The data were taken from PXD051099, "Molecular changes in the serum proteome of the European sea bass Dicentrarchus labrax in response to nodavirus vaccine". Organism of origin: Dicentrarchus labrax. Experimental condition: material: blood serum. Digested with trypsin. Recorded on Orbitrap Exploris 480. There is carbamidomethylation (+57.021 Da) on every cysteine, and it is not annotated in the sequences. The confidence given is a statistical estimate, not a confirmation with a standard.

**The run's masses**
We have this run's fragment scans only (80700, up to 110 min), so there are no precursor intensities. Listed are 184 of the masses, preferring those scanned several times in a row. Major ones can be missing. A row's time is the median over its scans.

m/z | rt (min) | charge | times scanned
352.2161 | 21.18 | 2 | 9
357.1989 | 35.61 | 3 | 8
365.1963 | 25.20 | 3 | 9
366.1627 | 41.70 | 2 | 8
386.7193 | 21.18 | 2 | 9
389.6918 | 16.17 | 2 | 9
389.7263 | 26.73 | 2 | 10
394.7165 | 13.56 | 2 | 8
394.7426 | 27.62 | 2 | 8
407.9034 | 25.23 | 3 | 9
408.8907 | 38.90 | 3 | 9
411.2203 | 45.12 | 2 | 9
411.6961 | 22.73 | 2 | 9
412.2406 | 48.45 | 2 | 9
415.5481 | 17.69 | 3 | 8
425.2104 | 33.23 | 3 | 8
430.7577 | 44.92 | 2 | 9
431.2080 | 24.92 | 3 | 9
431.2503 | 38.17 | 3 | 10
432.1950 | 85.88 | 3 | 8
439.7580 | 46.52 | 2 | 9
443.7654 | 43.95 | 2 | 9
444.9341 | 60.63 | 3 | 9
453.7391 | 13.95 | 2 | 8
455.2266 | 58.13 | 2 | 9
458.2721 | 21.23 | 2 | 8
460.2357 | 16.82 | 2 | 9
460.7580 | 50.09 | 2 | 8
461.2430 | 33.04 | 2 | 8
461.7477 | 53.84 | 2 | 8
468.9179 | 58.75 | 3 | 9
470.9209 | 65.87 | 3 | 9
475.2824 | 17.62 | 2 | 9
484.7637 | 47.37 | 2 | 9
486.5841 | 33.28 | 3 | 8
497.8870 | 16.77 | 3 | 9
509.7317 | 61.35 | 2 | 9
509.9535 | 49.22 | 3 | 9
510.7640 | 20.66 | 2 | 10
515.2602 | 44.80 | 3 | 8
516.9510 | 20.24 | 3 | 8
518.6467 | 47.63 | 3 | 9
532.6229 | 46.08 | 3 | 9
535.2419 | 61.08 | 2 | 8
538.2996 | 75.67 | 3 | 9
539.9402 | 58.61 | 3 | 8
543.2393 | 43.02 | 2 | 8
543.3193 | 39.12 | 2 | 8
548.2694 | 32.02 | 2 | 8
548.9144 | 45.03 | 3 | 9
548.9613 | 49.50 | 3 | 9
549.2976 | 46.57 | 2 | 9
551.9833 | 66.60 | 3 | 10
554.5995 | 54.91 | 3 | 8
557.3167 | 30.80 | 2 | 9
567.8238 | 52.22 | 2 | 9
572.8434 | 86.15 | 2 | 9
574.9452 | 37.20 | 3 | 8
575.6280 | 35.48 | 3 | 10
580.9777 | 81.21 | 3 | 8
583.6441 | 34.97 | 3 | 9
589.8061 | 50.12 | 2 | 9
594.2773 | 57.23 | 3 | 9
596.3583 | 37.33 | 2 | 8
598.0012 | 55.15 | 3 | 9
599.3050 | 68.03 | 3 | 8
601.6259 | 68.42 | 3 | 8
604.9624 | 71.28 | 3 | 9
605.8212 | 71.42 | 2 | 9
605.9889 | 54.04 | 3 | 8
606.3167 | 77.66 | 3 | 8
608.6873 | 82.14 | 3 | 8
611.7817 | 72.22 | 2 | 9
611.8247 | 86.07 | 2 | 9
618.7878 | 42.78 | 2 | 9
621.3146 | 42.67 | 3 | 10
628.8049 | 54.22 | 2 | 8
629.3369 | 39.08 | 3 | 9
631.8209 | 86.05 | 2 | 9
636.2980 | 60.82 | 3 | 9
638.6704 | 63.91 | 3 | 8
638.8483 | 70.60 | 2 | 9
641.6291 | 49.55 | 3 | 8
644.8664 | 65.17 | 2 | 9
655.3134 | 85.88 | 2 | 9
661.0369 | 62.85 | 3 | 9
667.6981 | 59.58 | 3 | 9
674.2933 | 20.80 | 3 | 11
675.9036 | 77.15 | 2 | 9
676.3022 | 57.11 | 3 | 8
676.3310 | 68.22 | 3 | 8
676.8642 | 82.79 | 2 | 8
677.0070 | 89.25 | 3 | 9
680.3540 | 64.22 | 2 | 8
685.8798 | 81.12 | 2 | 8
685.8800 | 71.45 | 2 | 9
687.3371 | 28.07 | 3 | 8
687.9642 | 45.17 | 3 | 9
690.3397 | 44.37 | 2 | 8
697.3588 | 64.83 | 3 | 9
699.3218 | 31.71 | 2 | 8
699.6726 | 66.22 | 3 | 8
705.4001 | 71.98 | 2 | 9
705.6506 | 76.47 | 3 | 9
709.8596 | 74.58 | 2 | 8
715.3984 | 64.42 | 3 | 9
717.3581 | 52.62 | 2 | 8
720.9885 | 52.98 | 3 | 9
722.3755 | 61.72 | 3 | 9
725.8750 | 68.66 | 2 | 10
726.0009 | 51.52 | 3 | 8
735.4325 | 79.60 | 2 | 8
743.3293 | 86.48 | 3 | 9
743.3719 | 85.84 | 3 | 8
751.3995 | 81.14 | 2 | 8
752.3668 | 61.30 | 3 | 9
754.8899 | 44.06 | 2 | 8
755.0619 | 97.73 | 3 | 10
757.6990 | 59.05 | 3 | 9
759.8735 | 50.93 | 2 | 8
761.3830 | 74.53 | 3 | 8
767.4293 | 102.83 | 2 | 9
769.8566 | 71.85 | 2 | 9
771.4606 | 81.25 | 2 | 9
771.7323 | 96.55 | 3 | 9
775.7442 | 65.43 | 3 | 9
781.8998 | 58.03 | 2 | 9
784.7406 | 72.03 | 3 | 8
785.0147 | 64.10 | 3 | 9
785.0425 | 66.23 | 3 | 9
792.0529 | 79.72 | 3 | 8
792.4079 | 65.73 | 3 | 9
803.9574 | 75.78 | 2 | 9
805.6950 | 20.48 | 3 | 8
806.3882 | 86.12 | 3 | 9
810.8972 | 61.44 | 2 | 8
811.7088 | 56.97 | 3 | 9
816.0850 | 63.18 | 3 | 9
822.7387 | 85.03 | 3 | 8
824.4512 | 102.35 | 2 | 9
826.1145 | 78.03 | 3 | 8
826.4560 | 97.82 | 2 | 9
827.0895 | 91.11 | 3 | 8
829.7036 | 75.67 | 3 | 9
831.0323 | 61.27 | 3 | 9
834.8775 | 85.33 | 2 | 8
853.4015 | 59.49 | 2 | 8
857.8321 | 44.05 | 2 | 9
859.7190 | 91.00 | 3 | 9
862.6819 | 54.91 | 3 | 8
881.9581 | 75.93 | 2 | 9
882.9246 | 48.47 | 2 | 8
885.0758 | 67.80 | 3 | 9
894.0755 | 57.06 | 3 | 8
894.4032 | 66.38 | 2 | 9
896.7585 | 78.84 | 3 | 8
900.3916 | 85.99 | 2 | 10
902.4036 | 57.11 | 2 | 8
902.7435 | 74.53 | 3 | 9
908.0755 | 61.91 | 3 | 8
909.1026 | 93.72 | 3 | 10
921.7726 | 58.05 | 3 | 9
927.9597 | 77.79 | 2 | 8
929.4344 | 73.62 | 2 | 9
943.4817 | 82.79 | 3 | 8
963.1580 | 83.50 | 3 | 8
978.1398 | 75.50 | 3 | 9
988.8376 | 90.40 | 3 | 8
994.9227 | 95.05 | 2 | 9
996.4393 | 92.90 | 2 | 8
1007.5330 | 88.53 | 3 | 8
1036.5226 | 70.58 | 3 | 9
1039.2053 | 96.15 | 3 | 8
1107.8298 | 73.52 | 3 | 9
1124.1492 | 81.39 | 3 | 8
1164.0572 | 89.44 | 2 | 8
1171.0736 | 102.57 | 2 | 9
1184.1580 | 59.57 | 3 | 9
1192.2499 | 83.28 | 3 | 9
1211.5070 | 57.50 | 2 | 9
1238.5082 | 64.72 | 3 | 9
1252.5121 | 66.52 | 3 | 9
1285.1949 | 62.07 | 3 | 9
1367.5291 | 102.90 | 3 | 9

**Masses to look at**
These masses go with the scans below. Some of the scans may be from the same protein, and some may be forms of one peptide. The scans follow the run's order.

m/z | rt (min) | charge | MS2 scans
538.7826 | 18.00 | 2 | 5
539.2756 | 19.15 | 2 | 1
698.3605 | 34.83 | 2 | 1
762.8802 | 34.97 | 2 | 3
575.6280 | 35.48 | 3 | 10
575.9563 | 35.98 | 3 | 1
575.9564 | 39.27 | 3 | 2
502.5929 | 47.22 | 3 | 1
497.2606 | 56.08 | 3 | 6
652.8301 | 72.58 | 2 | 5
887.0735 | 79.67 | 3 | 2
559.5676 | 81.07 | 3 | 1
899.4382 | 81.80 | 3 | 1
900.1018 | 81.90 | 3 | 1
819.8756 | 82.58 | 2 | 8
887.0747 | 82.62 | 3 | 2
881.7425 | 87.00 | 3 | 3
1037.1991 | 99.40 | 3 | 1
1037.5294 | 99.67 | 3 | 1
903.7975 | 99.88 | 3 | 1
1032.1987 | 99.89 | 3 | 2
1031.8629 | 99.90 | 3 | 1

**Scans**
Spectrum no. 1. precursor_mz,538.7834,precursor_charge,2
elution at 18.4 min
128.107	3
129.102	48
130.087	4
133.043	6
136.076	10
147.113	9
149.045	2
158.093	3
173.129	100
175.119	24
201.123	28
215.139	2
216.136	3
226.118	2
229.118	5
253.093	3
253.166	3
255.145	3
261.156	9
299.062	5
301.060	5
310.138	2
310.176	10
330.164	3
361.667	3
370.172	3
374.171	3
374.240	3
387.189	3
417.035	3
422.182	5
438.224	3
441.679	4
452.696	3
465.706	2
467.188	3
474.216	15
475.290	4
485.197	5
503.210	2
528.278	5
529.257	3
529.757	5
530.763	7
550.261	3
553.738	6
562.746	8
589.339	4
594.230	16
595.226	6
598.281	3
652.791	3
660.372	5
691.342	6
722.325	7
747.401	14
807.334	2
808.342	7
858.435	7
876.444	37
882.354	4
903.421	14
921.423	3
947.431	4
Assignments:
147.113 y1+
261.156 y2+
374.240 y3+
475.290 y4+
660.372 y6+
747.401 y7+
876.444 y8+
201.123 b2+
330.164 b3+
129.102 y1-H2O+
130.087 y1-NH3+
858.435 y8-H2O+
173.129 a2+
215.139 internal TI
229.118 internal VE
387.189 internal VESA
Matches:
1. TVESANTINK | confident, 99%
Source protein: Thyroxine-binding globulin (LOC127375470, A0A8P4KNY5)

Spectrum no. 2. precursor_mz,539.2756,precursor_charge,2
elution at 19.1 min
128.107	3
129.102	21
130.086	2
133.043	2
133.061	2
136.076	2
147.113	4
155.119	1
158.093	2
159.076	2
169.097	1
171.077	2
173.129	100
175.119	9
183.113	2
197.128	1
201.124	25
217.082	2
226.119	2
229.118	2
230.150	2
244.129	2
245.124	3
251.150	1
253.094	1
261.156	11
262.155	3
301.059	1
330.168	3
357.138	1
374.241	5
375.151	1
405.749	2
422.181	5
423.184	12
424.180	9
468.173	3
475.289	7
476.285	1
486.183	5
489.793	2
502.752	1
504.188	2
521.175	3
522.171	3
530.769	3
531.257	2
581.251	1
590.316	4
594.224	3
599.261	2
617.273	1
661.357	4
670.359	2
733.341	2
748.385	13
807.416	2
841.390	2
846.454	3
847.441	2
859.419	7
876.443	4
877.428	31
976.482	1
Against scan 1, the neutral mass is about 0.98 Da heavier. The peaks in common include that scan's b2+, b3+, y1+, y2+, y3+ and y4+. Shifted by that mass: scan 1's y6+ to 661.357, y7+ to 748.385, y8+ to 877.428.
Assignments:
147.113 y1+
261.156 y2+
374.241 y3+
475.289 y4+
590.316 y5+
661.357 y6+
748.385 y7+
877.428 y8+
201.124 b2+
330.168 b3+
129.102 y1-H2O+
130.086 y1-NH3+
244.129 y2-NH3+
859.419 y8-H2O+
183.113 b2-H2O+
173.129 a2+
159.076 internal SA
217.082 internal ES
229.118 internal VE
375.151 internal SAN(deam)T
Matches:
1. TVESAN(deam)TINK | confident, 99%
Source protein: Thyroxine-binding globulin (LOC127375470, A0A8P4KNY5)

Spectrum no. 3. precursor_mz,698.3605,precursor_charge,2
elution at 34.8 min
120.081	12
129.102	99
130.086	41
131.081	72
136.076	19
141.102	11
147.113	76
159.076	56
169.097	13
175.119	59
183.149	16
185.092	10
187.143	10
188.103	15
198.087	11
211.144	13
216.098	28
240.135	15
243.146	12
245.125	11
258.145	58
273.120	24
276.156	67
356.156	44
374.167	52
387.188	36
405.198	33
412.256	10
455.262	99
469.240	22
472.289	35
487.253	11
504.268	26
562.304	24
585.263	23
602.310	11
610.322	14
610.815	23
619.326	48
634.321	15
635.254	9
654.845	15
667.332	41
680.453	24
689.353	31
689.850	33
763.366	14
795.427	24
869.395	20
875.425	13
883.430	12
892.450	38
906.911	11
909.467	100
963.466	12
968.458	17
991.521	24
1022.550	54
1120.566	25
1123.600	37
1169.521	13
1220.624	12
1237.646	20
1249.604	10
Assignments:
147.113 y1+
276.156 y2+
405.198 y3+
504.268 y4+
667.332 y5+
795.427 y6+
909.467 y7+
1022.550 y8+
1123.600 y9+
562.304 y9++
1237.646 y10+
619.326 y10++
654.845 y11++
159.076 b2+
273.120 b3+
374.167 b4+
487.253 b5+
892.450 b8+
991.521 b9+
1120.566 b10+
1249.604 b11+
129.102 y1-H2O+
130.086 y1-NH3+
258.145 y2-H2O+
387.188 y3-H2O+
1220.624 y10-NH3+
610.322 y10-H2O++
610.815 y10-NH3++
356.156 b4-H2O+
469.240 b5-H2O+
875.425 b8-NH3+
131.081 a2+
245.125 a3+
689.353 precursor-H2O++
689.850 precursor-NH3++
188.103 internal NT-CO
198.087 internal NT-H2O
216.098 internal NT
243.146 internal NK
136.076 imm. Y
Matches:
1. SANTINKYVEEK | confident, 99%
Source protein: Thyroxine-binding globulin (LOC127375470, A0A8P4KNY5)

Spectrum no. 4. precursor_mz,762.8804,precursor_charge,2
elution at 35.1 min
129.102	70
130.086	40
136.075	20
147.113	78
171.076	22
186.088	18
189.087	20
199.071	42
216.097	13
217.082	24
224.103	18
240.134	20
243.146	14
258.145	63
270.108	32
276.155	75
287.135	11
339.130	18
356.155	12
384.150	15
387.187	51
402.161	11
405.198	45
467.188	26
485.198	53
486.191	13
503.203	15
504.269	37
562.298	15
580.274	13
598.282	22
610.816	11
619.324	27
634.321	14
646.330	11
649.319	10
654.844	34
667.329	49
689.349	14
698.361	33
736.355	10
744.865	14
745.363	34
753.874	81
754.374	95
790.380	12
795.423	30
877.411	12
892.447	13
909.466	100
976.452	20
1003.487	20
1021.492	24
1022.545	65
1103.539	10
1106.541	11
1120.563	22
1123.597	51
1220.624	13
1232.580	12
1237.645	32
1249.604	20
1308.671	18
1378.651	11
Compared with scan 3, the neutral mass is about 129.04 Da heavier. Shared peaks include that scan's y6+, y7+, y8+, y9+, y9++, y10+, y10++ and y11++. Moved by the same mass: that scan's b3+ to 402.161 (b4+ here), b8+ to 1021.492 (b9+ here), b9+ to 1120.563 (b10+ here), b10+ to 1249.604 (b11+ here), b11+ to 1378.651 (b12+ here).
Assignments:
147.113 y1+
276.155 y2+
405.198 y3+
504.269 y4+
667.329 y5+
795.423 y6+
909.466 y7+
1022.545 y8+
1123.597 y9+
562.298 y9++
1237.645 y10+
619.324 y10++
1308.671 y11+
654.844 y11++
698.361 y12++
217.082 b2+
402.161 b4+
1021.492 b9+
1120.563 b10+
1249.604 b11+
1378.651 b12+
129.102 y1-H2O+
130.086 y1-NH3+
258.145 y2-H2O+
387.187 y3-H2O+
649.319 y5-H2O+
892.447 y7-NH3+
1220.624 y10-NH3+
610.816 y10-NH3++
646.330 y11-NH3++
689.349 y12-H2O++
199.071 b2-H2O+
270.108 b3-H2O+
384.150 b4-H2O+
485.198 b5-H2O+
598.282 b6-H2O+
1003.487 b9-H2O+
1103.539 b10-NH3+
1232.580 b11-NH3+
189.087 a2+
753.874 precursor-H2O++
754.374 precursor-NH3++
186.088 internal AN
216.097 internal NT
243.146 internal NK
287.135 internal ANT
136.075 imm. Y
Matches:
1. ESANTINKYVEEK | confident, 99%
Source protein: Thyroxine-binding globulin (LOC127375470, A0A8P4KNY5)

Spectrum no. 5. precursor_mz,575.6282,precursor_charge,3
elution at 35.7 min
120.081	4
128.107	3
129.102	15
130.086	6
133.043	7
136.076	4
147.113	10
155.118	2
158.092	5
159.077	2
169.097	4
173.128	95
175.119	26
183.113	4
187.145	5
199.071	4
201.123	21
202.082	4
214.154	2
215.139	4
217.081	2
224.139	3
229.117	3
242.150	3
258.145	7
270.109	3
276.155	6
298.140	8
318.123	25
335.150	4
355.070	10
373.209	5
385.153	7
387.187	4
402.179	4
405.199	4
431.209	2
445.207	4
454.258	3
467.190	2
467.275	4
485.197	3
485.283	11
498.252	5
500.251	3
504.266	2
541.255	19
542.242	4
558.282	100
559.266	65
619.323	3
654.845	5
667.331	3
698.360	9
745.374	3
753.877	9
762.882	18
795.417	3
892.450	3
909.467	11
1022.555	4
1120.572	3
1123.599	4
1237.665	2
Compared with scan 4, this peptide measures about 200.12 Da heavier. The peaks in common include scan 4's y5+, y6+, y7+, y8+, y9+, y10++, y11++ and y12++.
Assignments:
147.113 y1+
276.155 y2+
405.199 y3+
504.266 y4+
667.331 y5+
795.417 y6+
909.467 y7+
1022.555 y8+
1123.599 y9+
619.323 y10++
654.845 y11++
698.360 y12++
762.882 y13++
201.123 b2+
129.102 y1-H2O+
130.086 y1-NH3+
258.145 y2-H2O+
387.187 y3-H2O+
892.450 y7-NH3+
753.877 y13-H2O++
183.113 b2-H2O+
173.128 a2+
136.076 imm. Y
Matches:
1. TVESANTINKYVEEK | confident, 99%
Source protein: Thyroxine-binding globulin (LOC127375470, A0A8P4KNY5)

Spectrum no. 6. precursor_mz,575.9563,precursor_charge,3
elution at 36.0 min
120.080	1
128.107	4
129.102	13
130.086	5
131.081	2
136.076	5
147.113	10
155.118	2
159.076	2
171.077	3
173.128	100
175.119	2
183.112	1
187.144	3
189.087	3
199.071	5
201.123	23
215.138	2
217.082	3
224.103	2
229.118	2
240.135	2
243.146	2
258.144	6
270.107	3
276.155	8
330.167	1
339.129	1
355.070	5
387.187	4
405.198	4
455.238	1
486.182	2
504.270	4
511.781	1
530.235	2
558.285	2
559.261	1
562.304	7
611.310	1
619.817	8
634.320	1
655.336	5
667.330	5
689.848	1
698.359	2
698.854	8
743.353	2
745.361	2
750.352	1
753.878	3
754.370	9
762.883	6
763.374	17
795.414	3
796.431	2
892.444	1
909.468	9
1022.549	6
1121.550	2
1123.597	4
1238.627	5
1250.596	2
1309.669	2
Against scan 5, the neutral mass is about 0.98 Da heavier. Recurring here: that scan's y1+, y2+, y3+, y4+, y5+, y7+, y8+ and y9+. Shifted by that mass, divided by the ion's charge: scan 5's y10++ to 619.817, y11++ to 655.336, y12++ to 698.854, y13++ to 763.374.
Assignments:
147.113 y1+
276.155 y2+
405.198 y3+
504.270 y4+
667.330 y5+
909.468 y7+
455.238 y7++
1022.549 y8+
511.781 y8++
1123.597 y9+
562.304 y9++
1238.627 y10+
619.817 y10++
1309.669 y11+
655.336 y11++
698.854 y12++
763.374 y13++
201.123 b2+
330.167 b3+
129.102 y1-H2O+
130.086 y1-NH3+
258.144 y2-H2O+
387.187 y3-H2O+
892.444 y7-NH3+
611.310 y10-NH3++
689.848 y12-H2O++
754.370 y13-H2O++
183.112 b2-H2O+
173.128 a2+
131.081 internal SA-CO
159.076 internal SA
187.144 internal TI-CO
189.087 internal ES-CO
199.071 internal ES-H2O
215.138 internal TI
217.082 internal ES
229.118 internal VE
243.146 internal NK
136.076 imm. Y
Matches:
1. TVESAN(deam)TINKYVEEK | confident, 99%
Source protein: Thyroxine-binding globulin (LOC127375470, A0A8P4KNY5)

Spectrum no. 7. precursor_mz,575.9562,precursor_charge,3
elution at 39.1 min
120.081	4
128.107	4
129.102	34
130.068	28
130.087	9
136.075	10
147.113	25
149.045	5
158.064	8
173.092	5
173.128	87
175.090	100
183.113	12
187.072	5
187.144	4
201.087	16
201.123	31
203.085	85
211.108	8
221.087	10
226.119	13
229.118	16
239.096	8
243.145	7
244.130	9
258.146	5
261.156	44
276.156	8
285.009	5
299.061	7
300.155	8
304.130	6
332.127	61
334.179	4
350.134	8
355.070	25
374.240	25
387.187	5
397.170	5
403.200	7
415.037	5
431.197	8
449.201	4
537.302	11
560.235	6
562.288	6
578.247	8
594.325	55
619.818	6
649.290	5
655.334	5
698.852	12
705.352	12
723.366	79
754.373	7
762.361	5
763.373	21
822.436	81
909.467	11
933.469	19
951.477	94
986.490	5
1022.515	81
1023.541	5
The same precursor as scan 6, but 3 min later. Recurring here: that scan's b2+, y1+, y2+, y7+, y10++, y11++, y12++ and y13++.
Assignments:
147.113 y1+
276.156 y2+
909.467 y7+
619.818 y10++
655.334 y11++
698.852 y12++
763.373 y13++
201.123 b2+
129.102 y1-H2O+
130.087 y1-NH3+
258.146 y2-H2O+
130.068 y2-NH3++
387.187 y3-H2O+
754.373 y13-H2O++
183.113 b2-H2O+
173.128 a2+
136.075 imm. Y
Matches:
1. TVESAN(deam)TINKYVEEK | leaning, 70%
2. TVESANTIN(deam)KYVEEK | doubtful, 20%
The site of the modification is ambiguous.
Source protein: Thyroxine-binding globulin (LOC127375470, A0A8P4KNY5)

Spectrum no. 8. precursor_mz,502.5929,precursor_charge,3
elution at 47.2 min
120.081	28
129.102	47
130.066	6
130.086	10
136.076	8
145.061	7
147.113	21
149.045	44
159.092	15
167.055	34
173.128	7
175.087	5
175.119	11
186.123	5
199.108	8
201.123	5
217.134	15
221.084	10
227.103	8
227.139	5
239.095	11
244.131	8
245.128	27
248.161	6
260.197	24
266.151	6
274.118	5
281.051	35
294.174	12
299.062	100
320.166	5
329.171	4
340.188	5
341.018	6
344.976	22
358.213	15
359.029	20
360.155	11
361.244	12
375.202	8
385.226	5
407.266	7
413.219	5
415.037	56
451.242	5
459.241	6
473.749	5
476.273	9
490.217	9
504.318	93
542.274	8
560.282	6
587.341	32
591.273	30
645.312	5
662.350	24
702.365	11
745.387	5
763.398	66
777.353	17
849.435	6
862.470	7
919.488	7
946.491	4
Assignments:
147.113 y1+
248.161 y2+
361.244 y3+
587.341 y5+
294.174 y5++
702.365 y6+
849.435 y7+
946.491 y8+
473.749 y8++
186.123 b2+
459.241 b4+
560.282 b5+
329.171 b6++
129.102 y1-H2O+
130.086 y1-NH3+
542.274 b5-H2O+
320.166 b6-H2O++
120.081 imm. F
159.092 imm. W
Matches:
1. GKW(ox)ATPFDPELTK | leaning, 70%
Source protein: Thyroxine-binding globulin (LOC127375470, A0A8P4KNY5), if the peptide is right

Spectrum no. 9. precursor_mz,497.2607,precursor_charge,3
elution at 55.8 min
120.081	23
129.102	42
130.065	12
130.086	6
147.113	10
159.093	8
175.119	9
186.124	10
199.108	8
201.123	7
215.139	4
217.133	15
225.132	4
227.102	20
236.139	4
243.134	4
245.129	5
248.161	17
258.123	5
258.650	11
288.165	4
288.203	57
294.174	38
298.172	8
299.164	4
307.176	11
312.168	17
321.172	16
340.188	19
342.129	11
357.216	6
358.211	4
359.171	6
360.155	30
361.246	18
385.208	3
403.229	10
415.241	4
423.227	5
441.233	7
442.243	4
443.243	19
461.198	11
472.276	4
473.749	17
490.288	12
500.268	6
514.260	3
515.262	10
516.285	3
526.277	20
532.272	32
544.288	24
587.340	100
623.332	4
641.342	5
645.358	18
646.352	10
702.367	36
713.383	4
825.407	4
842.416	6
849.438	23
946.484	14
Assignments:
147.113 y1+
248.161 y2+
361.246 y3+
490.288 y4+
587.340 y5+
294.174 y5++
702.367 y6+
849.438 y7+
946.484 y8+
473.749 y8++
186.124 b2+
443.243 b4+
544.288 b5+
641.342 b6+
321.172 b6++
129.102 y1-H2O+
130.086 y1-NH3+
472.276 y4-H2O+
515.262 y9-H2O++
526.277 b5-H2O+
623.332 b6-H2O+
312.168 b6-H2O++
199.108 internal TP
215.139 internal LT
217.133 internal PF-CO
227.102 internal PE
243.134 internal EL
245.129 internal PF
258.123 internal WA
340.188 internal PEL
342.129 internal DPE
359.171 internal WAT
360.155 internal PFD
441.233 internal PELT
120.081 imm. F
159.093 imm. W
Matches:
1. GKWATPFDPELTK | confident, 99%
Source protein: Thyroxine-binding globulin (LOC127375470, A0A8P4KNY5)
Another precursor seems to contribute: IKDLENELEDIR (3+, m/z 496.26): y1+ 175.119, y2+ 288.203, b3+ 357.216, y3+ 403.229, y4+ 532.272, y5+ 645.358, b6+ 713.383

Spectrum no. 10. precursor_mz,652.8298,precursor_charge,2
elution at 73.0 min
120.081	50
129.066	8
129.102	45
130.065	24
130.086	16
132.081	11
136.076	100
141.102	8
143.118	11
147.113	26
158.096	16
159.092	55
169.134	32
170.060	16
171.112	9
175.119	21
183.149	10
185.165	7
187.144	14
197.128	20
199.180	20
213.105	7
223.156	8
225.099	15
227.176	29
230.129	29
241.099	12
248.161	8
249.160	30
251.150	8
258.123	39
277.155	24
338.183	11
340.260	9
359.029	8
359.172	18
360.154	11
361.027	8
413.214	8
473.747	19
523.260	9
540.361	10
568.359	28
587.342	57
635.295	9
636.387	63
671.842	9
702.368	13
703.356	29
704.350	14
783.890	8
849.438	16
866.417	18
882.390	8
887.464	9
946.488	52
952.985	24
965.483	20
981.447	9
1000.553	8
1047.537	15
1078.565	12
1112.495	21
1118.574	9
Relative to scan 9, the neutral mass is about 185.12 Da lighter. The peaks in common include scan 9's y1+, y2+, y5+, y6+, y7+, y8+ and y8++. Moved by the same mass: that scan's b4+ to 258.123 (b2+ here), b5+ to 359.172 (b3+ here).
Assignments:
147.113 y1+
248.161 y2+
587.342 y5+
702.368 y6+
849.438 y7+
946.488 y8+
473.747 y8++
1047.537 y9+
1118.574 y10+
258.123 b2+
359.172 b3+
129.102 y1-H2O+
130.086 y1-NH3+
230.129 a2+
360.154 internal PFD
120.081 imm. F
159.092 imm. W
Matches:
1. WATPFDPELTK | confident, 99%
Source protein: Thyroxine-binding globulin (LOC127375470, A0A8P4KNY5)

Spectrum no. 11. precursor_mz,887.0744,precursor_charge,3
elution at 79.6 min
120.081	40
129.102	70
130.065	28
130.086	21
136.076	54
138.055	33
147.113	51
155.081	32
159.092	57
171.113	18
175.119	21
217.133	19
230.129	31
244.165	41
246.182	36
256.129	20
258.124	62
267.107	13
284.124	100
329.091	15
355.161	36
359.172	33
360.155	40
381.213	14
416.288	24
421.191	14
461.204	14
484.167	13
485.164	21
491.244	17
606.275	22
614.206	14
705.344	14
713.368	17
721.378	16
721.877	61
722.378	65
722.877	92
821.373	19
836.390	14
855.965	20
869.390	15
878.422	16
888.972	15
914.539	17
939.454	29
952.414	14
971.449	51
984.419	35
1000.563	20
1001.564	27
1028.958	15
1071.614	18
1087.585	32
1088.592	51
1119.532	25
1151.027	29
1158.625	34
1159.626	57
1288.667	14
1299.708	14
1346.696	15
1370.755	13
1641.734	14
Compared with scan 10, this peptide measures about 1354.56 Da heavier. Recurring here: that scan's b2+, b3+ and y1+. Moved by the same mass, divided by the ion's charge: that scan's y8++ to 1151.027 (y19++ here).
Assignments:
147.113 y1+
491.244 y4+
606.275 y5+
705.344 y6+
836.390 y7+
971.449 y16++
1028.958 y17++
1151.027 y19++
258.124 b2+
359.172 b3+
129.102 y1-H2O+
130.086 y1-NH3+
939.454 y16-CH4SO++
230.129 a2+
360.155 internal PFD
461.204 internal TPFD
120.081 imm. F
159.092 imm. W
Matches:
1. WATPFDPELTKQDM(ox)FMVDENTK | fairly confident, 85%
2. WATPFDPELTKQDMFM(ox)VDENTK | doubtful, 5%
The site of the modification is ambiguous.
Source protein: Thyroxine-binding globulin (LOC127375470, A0A8P4KNY5)

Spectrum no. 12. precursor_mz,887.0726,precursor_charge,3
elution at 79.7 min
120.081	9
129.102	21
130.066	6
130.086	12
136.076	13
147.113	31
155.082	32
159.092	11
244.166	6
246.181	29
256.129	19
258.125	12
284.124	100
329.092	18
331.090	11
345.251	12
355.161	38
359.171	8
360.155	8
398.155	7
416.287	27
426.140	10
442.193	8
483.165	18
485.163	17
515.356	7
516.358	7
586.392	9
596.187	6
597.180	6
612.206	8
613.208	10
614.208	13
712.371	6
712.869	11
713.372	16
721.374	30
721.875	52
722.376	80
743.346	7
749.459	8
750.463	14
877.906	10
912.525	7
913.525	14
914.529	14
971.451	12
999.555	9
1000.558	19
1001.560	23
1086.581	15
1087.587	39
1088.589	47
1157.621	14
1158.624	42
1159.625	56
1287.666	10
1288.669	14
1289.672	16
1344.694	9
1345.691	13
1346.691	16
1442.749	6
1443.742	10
Assignments:
147.113 y1+
971.451 y16++
258.125 b2+
359.171 b3+
129.102 y1-H2O+
130.086 y1-NH3+
120.081 imm. F
159.092 imm. W
Matches:
1. WATPFDPELTKQDMFM(ox)VDENTK | doubtful, 30%
2. WATPFDPELTKQDM(ox)FMVDENTK | doubtful, 25%
The site of the modification is ambiguous.
Source protein: Thyroxine-binding globulin (LOC127375470, A0A8P4KNY5), if the peptide is right

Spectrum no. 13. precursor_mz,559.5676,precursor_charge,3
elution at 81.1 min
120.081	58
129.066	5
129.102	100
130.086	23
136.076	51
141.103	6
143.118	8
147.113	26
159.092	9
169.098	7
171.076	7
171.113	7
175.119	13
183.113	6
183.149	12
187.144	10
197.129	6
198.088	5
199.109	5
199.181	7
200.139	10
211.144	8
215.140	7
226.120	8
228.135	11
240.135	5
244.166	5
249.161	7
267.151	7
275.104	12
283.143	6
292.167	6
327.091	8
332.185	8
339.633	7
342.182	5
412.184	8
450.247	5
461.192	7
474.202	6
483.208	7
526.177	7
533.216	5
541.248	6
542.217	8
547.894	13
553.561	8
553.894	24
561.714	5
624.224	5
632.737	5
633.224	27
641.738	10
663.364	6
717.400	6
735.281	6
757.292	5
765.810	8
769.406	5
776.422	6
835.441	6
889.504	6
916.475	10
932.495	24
Assignments:
147.113 y1+
129.102 y1-H2O+
130.086 y1-NH3+
765.810 y13-H2O++
198.088 b2-H2O+
553.561 precursor-H2O+++
553.894 precursor-NH3+++
120.081 imm. F
136.076 imm. Y
Matches:
1. QSYFADGFNVDFTK + a calcium ion in place of two protons (+37.947 Da) (site open) | tentative, 40%
Source protein: Thyroxine-binding globulin (LOC127375470, A0A8P4KNY5), if the peptide is right

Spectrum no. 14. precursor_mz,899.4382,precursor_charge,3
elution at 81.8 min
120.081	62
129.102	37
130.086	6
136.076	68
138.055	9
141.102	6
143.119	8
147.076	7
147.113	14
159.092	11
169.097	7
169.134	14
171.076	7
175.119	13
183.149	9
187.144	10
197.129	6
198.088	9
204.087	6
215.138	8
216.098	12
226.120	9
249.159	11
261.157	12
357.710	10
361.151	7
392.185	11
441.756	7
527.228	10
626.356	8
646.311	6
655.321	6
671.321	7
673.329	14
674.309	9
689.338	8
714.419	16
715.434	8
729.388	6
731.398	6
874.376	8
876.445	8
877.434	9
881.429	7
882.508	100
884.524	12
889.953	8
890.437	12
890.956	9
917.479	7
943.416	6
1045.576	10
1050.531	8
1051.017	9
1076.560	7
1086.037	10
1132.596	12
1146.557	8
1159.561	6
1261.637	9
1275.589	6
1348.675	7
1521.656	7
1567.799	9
Compared with scan 1, the neutral mass is about 1619.74 Da heavier. Recurring here: that scan's y1+, y2+ and y8+.
Assignments:
147.113 y1+
261.157 y2+
876.445 y8+
1076.560 y10+
1567.799 y14+
890.956 y16++
1050.531 y19++
1086.037 y20++
1159.561 y21++
216.098 b2+
1275.589 b23++
129.102 y1-H2O+
130.086 y1-NH3+
729.388 y7-H2O+
198.088 b2-H2O+
361.151 b3-H2O+
120.081 imm. F
136.076 imm. Y
Matches:
1. QSYFADGFNVDFTKTVESANTINK | fairly confident, 90%
Source protein: Thyroxine-binding globulin (LOC127375470, A0A8P4KNY5)

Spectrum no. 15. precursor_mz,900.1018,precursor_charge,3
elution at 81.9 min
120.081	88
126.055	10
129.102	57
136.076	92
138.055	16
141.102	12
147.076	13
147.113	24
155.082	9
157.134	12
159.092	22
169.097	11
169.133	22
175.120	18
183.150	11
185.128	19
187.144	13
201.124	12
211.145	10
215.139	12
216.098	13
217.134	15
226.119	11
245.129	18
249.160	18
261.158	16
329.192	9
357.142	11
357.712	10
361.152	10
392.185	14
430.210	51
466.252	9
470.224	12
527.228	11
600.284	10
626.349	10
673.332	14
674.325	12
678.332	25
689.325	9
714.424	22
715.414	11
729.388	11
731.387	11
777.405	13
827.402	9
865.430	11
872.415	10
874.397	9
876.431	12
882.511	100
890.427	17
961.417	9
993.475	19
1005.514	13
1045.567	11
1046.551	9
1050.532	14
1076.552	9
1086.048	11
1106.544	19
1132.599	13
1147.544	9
Assignments:
147.113 y1+
261.158 y2+
876.431 y8+
1076.552 y10+
1050.532 y19++
1086.048 y20++
216.098 b2+
129.102 y1-H2O+
729.388 y7-H2O+
430.210 y8-NH3++
361.152 b3-H2O+
120.081 imm. F
136.076 imm. Y
Matches:
1. QSYFADGFNVDFTKTVESANTINK via the M+2 peak | leaning, 80%
Source protein: Thyroxine-binding globulin (LOC127375470, A0A8P4KNY5), if the peptide is right

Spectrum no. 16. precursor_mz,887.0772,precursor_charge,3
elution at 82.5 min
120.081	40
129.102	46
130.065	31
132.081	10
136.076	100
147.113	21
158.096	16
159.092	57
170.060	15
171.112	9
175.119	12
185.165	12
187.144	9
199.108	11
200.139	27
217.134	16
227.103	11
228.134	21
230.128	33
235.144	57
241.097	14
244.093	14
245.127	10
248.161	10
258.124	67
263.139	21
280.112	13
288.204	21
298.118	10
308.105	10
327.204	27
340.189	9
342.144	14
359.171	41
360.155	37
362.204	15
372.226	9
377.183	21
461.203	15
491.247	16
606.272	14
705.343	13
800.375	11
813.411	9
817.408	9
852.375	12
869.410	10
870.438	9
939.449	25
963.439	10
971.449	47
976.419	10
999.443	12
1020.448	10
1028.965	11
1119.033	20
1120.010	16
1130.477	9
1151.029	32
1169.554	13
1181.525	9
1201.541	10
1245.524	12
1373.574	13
The same precursor as scan 11, but 3 min later. A modification may sit on another residue here, which would move the fragments between the two sites. The peaks in common include that scan's b3+, y1+, y4+, y5+, y6+, y16++, y17++ and y19++.
Assignments:
147.113 y1+
248.161 y2+
362.204 y3+
491.247 y4+
606.272 y5+
705.343 y6+
852.375 y7+
999.443 y8+
1130.477 y9+
1245.524 y10+
1373.574 y11+
971.449 y16++
1028.965 y17++
1151.029 y19++
1201.541 y20++
258.124 b2+
359.171 b3+
129.102 y1-H2O+
939.449 y16-CH4SO++
1020.448 y17-NH3++
1119.033 y19-CH4SO++
1169.554 y20-CH4SO++
230.128 a2+
340.189 internal PEL
360.155 internal PFD
461.203 internal TPFD
120.081 imm. F
159.092 imm. W
Matches:
1. WATPFDPELTKQDMFM(ox)VDENTK | confident, 99%
Source protein: Thyroxine-binding globulin (LOC127375470, A0A8P4KNY5)

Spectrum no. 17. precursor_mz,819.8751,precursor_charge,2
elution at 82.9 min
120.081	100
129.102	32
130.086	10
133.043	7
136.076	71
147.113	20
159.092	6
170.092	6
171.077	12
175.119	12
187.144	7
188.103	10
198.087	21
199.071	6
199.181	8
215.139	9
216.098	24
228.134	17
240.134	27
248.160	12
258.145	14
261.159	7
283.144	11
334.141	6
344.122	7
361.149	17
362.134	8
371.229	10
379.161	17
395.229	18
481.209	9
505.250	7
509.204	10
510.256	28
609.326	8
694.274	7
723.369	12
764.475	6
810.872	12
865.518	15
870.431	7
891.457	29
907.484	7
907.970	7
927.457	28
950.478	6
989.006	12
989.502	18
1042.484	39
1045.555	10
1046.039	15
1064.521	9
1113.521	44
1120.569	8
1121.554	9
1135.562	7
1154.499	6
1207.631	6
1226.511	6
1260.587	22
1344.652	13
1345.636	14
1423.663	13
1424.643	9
Assignments:
147.113 y1+
248.160 y2+
395.229 y3+
510.256 y4+
609.326 y5+
723.369 y6+
870.431 y7+
927.457 y8+
1042.484 y9+
1113.521 y10+
1260.587 y11+
1423.663 y12+
216.098 b2+
379.161 b3+
129.102 y1-H2O+
130.086 y1-NH3+
198.087 b2-H2O+
199.071 b2-NH3+
361.149 b3-H2O+
362.134 b3-NH3+
509.204 b4-NH3+
1226.511 b11-H2O+
188.103 a2+
810.872 precursor-H2O++
334.141 internal FAD
120.081 imm. F
136.076 imm. Y
Matches:
1. QSYFADGFNVDFTK | confident, 99%
Source protein: Thyroxine-binding globulin (LOC127375470, A0A8P4KNY5)
Another precursor seems to contribute: GSLIIYLDKISHTQPEEITFR (3+, m/z 820.78): y1+ 175.119, b3+ 258.145, b4+ 371.229, y7+ 891.457, y9+ 1120.569, y11+ 1344.652

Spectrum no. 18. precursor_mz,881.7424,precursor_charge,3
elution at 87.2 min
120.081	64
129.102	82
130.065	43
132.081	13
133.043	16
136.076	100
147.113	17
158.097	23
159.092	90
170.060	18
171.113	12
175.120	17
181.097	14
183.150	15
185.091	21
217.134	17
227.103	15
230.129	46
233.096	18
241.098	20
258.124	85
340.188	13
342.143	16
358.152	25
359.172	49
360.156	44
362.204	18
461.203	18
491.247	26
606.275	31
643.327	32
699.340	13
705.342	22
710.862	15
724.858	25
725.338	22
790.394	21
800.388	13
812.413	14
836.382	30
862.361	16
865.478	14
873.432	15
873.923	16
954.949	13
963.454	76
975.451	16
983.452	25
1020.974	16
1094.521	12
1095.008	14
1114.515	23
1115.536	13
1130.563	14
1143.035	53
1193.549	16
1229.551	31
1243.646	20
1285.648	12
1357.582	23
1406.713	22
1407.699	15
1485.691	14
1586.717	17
Against scan 11, the neutral mass is about 16.00 Da lighter. The peaks in common include that scan's b2+, b3+, y1+, y4+, y5+, y6+ and y7+. Moved by the same mass, divided by the ion's charge: that scan's y16++ to 963.454, y17++ to 1020.974, y19++ to 1143.035.
Assignments:
147.113 y1+
362.204 y3+
491.247 y4+
606.275 y5+
705.342 y6+
836.382 y7+
983.452 y8+
1357.582 y11+
1586.717 y13+
963.454 y16++
1020.974 y17++
1143.035 y19++
1193.549 y20++
258.124 b2+
359.172 b3+
129.102 y1-H2O+
954.949 y16-NH3++
699.340 b12-NH3++
230.129 a2+
227.103 internal PE
340.188 internal PEL
360.156 internal PFD
461.203 internal TPFD
120.081 imm. F
159.092 imm. W
Matches:
1. WATPFDPELTKQDMFMVDENTK | confident, 99%
Source protein: Thyroxine-binding globulin (LOC127375470, A0A8P4KNY5)

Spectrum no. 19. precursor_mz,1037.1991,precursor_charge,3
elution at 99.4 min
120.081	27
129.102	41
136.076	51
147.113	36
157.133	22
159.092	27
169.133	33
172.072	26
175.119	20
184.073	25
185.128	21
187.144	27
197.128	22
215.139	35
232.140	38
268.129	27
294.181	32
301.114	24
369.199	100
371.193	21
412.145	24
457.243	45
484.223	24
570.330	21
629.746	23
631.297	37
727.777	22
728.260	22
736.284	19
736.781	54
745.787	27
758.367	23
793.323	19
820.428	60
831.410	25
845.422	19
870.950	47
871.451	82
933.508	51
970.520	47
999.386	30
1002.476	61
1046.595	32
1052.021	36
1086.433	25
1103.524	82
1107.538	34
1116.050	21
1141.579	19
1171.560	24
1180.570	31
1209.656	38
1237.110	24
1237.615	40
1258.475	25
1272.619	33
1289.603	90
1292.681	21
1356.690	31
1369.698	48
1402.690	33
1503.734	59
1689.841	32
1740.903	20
Assignments:
147.113 y1+
294.181 y2+
457.243 y3+
570.330 y4+
820.428 y6+
933.508 y7+
1046.595 y8+
1209.656 y9+
1356.690 y10+
1740.903 y14+
870.950 y14++
758.367 b7+
871.451 b8+
970.520 b9+
1141.579 b11+
1369.698 b13+
129.102 y1-H2O+
120.081 imm. F
136.076 imm. Y
Matches:
1. TNGKIDELVGNLDPSTVM(ox)YLISYIYFK | confident, 99%
Source protein: Thyroxine-binding globulin (LOC127375470, A0A8P4KNY5)

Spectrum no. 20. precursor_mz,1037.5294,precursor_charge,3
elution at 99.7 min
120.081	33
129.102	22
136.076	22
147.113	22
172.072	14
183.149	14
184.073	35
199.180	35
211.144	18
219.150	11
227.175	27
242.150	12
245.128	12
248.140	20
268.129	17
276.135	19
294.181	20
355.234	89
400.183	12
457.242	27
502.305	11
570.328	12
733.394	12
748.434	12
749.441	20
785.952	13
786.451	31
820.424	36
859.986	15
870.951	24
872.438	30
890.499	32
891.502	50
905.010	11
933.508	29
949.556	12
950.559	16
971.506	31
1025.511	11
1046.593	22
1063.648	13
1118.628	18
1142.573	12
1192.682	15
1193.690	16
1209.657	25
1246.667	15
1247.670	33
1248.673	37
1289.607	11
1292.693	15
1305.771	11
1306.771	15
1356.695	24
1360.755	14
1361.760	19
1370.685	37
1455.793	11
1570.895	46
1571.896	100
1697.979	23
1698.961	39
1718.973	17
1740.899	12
Compared with scan 19, this peptide measures about 0.99 Da heavier. Recurring here: that scan's y4+, y6+, y7+, y8+, y9+, y10+, y14+ and y14++. Moved by the same mass: scan 19's b8+ to 872.438, b9+ to 971.506, b11+ to 1142.573, b13+ to 1370.685.
Assignments:
147.113 y1+
294.181 y2+
457.242 y3+
570.328 y4+
733.394 y5+
820.424 y6+
933.508 y7+
1046.593 y8+
1209.657 y9+
1356.695 y10+
1740.899 y14+
870.951 y14++
872.438 b8+
971.506 b9+
1142.573 b11+
1370.685 b13+
129.102 y1-H2O+
1292.693 y10-CH4SO+
400.183 internal GNLD
120.081 imm. F
136.076 imm. Y
Matches:
1. TN(deam)GKIDELVGNLDPSTVM(ox)YLISYIYFK | fairly confident, 90%
Source protein: Thyroxine-binding globulin (LOC127375470, A0A8P4KNY5)

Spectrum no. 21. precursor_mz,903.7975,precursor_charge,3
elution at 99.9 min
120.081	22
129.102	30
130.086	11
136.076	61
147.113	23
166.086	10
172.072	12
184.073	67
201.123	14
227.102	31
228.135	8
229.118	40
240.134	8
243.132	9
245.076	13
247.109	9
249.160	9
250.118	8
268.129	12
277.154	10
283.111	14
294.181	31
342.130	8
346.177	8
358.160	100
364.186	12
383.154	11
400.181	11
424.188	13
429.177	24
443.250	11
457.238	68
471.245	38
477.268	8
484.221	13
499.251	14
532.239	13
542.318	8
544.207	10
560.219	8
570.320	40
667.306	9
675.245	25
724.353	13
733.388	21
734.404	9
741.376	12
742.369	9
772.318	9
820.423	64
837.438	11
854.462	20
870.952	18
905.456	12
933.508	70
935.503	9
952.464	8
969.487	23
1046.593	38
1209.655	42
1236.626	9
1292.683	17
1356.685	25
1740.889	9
Against scan 19, the neutral mass is about 400.20 Da lighter. The peaks in common include scan 19's y2+, y6+, y7+, y8+, y9+, y10+, y14+ and y14++. Moved by the same mass: scan 19's b7+ to 358.160 (b3+ here), b8+ to 471.245 (b4+ here), b11+ to 741.376 (b7+ here), b13+ to 969.487 (b9+ here).
Assignments:
147.113 y1+
294.181 y2+
733.388 y5+
820.423 y6+
933.508 y7+
1046.593 y8+
1209.655 y9+
1356.685 y10+
1740.889 y14+
870.952 y14++
229.118 b2+
358.160 b3+
471.245 b4+
741.376 b7+
854.462 b8+
969.487 b9+
129.102 y1-H2O+
130.086 y1-NH3+
277.154 y2-NH3+
1292.683 y10-CH4SO+
724.353 b7-NH3+
837.438 b8-NH3+
952.464 b9-NH3+
201.123 a2+
443.250 a4+
172.072 internal GN
228.135 internal NL
243.132 internal EL
245.076 internal DE
247.109 internal VM(ox)
346.177 internal ISY-H2O
364.186 internal ISY
400.181 internal GNLD
424.188 internal M(ox)YL
477.268 internal YLIS
120.081 imm. F
136.076 imm. Y
Matches:
1. IDELVGNLDPSTVM(ox)YLISYIYFK | confident, 99%
Source protein: Thyroxine-binding globulin (LOC127375470, A0A8P4KNY5)

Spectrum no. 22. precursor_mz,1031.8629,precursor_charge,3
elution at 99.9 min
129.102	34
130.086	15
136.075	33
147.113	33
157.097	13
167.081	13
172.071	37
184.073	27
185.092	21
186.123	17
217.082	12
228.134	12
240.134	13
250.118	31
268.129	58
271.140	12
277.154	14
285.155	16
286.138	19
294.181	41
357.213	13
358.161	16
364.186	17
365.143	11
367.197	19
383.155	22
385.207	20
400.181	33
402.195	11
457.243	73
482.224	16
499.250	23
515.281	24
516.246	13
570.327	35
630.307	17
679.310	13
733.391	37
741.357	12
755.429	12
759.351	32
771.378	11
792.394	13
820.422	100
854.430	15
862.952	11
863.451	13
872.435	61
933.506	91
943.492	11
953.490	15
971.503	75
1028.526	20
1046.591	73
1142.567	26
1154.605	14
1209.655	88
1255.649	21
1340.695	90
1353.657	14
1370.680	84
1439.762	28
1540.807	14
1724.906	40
Relative to scan 19, this peptide measures about 16.01 Da lighter. Recurring here: scan 19's y1+, y2+, y3+, y4+, y6+, y7+, y8+ and y9+. Moved by the same mass, divided by the ion's charge: scan 19's y10+ to 1340.695, y14+ to 1724.906, y14++ to 862.952.
Assignments:
147.113 y1+
294.181 y2+
457.243 y3+
570.327 y4+
733.391 y5+
367.197 y5++
820.422 y6+
933.506 y7+
1046.591 y8+
1209.655 y9+
1340.695 y10+
1439.762 y11+
1540.807 y12+
1724.906 y14+
862.952 y14++
129.102 y1-H2O+
130.086 y1-NH3+
277.154 y2-NH3+
515.281 y8-NH3++
854.430 b8-NH3+
953.490 b9-NH3+
157.097 internal VG
167.081 internal PS-H2O
172.071 internal NG
185.092 internal PS
186.123 internal GK
228.134 internal NL
268.129 internal PST-H2O
271.140 internal VGN
285.155 internal GNL
286.138 internal PST
357.213 internal KID
358.161 internal IDE
364.186 internal ISY
385.207 internal PSTV
400.181 internal GNLD
516.246 internal PSTVM
679.310 internal PSTVMY
136.075 imm. Y
863.451 y14++ M+1
Matches:
1. TNGKIDELVGNLDPSTVMYLISYIYFK | confident, 99%
Source protein: Thyroxine-binding globulin (LOC127375470, A0A8P4KNY5)

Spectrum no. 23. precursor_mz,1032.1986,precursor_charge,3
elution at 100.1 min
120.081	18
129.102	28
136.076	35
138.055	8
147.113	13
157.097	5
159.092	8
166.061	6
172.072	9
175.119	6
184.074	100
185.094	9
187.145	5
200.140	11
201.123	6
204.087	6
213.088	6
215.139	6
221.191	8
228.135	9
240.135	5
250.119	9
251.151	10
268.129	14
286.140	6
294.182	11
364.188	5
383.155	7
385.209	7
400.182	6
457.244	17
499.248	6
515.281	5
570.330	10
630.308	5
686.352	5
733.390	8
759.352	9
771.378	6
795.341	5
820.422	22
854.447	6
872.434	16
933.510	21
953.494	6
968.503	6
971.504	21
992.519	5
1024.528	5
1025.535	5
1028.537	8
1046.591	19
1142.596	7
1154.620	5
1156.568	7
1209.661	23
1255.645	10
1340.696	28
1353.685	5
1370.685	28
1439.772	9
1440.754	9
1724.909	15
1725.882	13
Against scan 22, the neutral mass is about 1.01 Da heavier. The peaks in common include scan 22's y5+, y6+, y7+, y8+, y9+, y10+, y11+ and y14+.
Assignments:
147.113 y1+
294.182 y2+
457.244 y3+
570.330 y4+
733.390 y5+
820.422 y6+
933.510 y7+
1046.591 y8+
1209.661 y9+
1340.696 y10+
1439.772 y11+
1724.909 y14+
515.281 b5+
630.308 b6+
759.352 b7+
872.434 b8+
971.504 b9+
1028.537 b10+
1255.645 b12+
1370.685 b13+
129.102 y1-H2O+
854.447 y14-NH3++
968.503 y16-NH3++
953.494 b9-H2O+
157.097 internal VG
172.072 internal GN
185.094 internal PS
200.140 internal NL-CO
201.123 internal TV
213.088 internal DP
228.135 internal NL
268.129 internal PST-H2O
286.140 internal PST
364.188 internal ISY
385.209 internal PSTV
400.182 internal GNLD
120.081 imm. F
136.076 imm. Y
Matches:
1. TN(deam)GKIDELVGNLDPSTVMYLISYIYFK | fairly confident, 95%
Source protein: Thyroxine-binding globulin (LOC127375470, A0A8P4KNY5)

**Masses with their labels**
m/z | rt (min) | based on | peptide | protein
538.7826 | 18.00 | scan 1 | TVESANTINK | Thyroxine-binding globulin (A0A8P4KNY5)
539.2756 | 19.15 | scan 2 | TVESAN(deam)TINK | Thyroxine-binding globulin (A0A8P4KNY5)
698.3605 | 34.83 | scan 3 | SANTINKYVEEK | Thyroxine-binding globulin (A0A8P4KNY5)
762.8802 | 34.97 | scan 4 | ESANTINKYVEEK | Thyroxine-binding globulin (A0A8P4KNY5)
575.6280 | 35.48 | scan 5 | TVESANTINKYVEEK | Thyroxine-binding globulin (A0A8P4KNY5)
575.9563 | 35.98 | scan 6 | TVESAN(deam)TINKYVEEK | Thyroxine-binding globulin (A0A8P4KNY5)
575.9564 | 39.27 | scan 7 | TVESAN(deam)TINKYVEEK (site uncertain) | Thyroxine-binding globulin (A0A8P4KNY5)
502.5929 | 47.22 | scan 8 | GKW(ox)ATPFDPELTK (uncertain) | Thyroxine-binding globulin (A0A8P4KNY5), if the peptide is right
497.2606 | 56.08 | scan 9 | GKWATPFDPELTK | Thyroxine-binding globulin (A0A8P4KNY5)
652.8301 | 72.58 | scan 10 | WATPFDPELTK | Thyroxine-binding globulin (A0A8P4KNY5)
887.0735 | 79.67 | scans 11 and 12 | WATPFDPELTKQDM(ox)FMVDENTK (site uncertain) | Thyroxine-binding globulin (A0A8P4KNY5)
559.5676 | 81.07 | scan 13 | QSYFADGFNVDFTK plus a calcium ion in place of two protons (+37.947 Da), site not determined (only a guess) | Thyroxine-binding globulin (A0A8P4KNY5), if the peptide is right
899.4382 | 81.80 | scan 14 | QSYFADGFNVDFTKTVESANTINK | Thyroxine-binding globulin (A0A8P4KNY5)
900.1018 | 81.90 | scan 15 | QSYFADGFNVDFTKTVESANTINK via the M+2 peak (uncertain) | Thyroxine-binding globulin (A0A8P4KNY5), if the peptide is right
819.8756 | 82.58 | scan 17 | QSYFADGFNVDFTK | Thyroxine-binding globulin (A0A8P4KNY5)
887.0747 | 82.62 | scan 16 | WATPFDPELTKQDMFM(ox)VDENTK | Thyroxine-binding globulin (A0A8P4KNY5)
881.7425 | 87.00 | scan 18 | WATPFDPELTKQDMFMVDENTK | Thyroxine-binding globulin (A0A8P4KNY5)
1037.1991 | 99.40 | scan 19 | TNGKIDELVGNLDPSTVM(ox)YLISYIYFK | Thyroxine-binding globulin (A0A8P4KNY5)
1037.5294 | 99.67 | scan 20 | TN(deam)GKIDELVGNLDPSTVM(ox)YLISYIYFK | Thyroxine-binding globulin (A0A8P4KNY5)
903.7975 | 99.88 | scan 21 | IDELVGNLDPSTVM(ox)YLISYIYFK | Thyroxine-binding globulin (A0A8P4KNY5)
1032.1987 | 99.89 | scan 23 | TN(deam)GKIDELVGNLDPSTVMYLISYIYFK | Thyroxine-binding globulin (A0A8P4KNY5)
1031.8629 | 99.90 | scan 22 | TNGKIDELVGNLDPSTVMYLISYIYFK | Thyroxine-binding globulin (A0A8P4KNY5)

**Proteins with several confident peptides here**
- Scans 1, 2, 3, 4, 5, 6, 7, 9, 10, 11, 14, 16, 17, 18, 19, 20, 21, 22 and 23: 11 peptides of Thyroxine-binding globulin (LOC127375470, A0A8P4KNY5). These scans cover residues 158-237 of its 415 residues. Scans 8, 12, 13 and 15 may belong here too.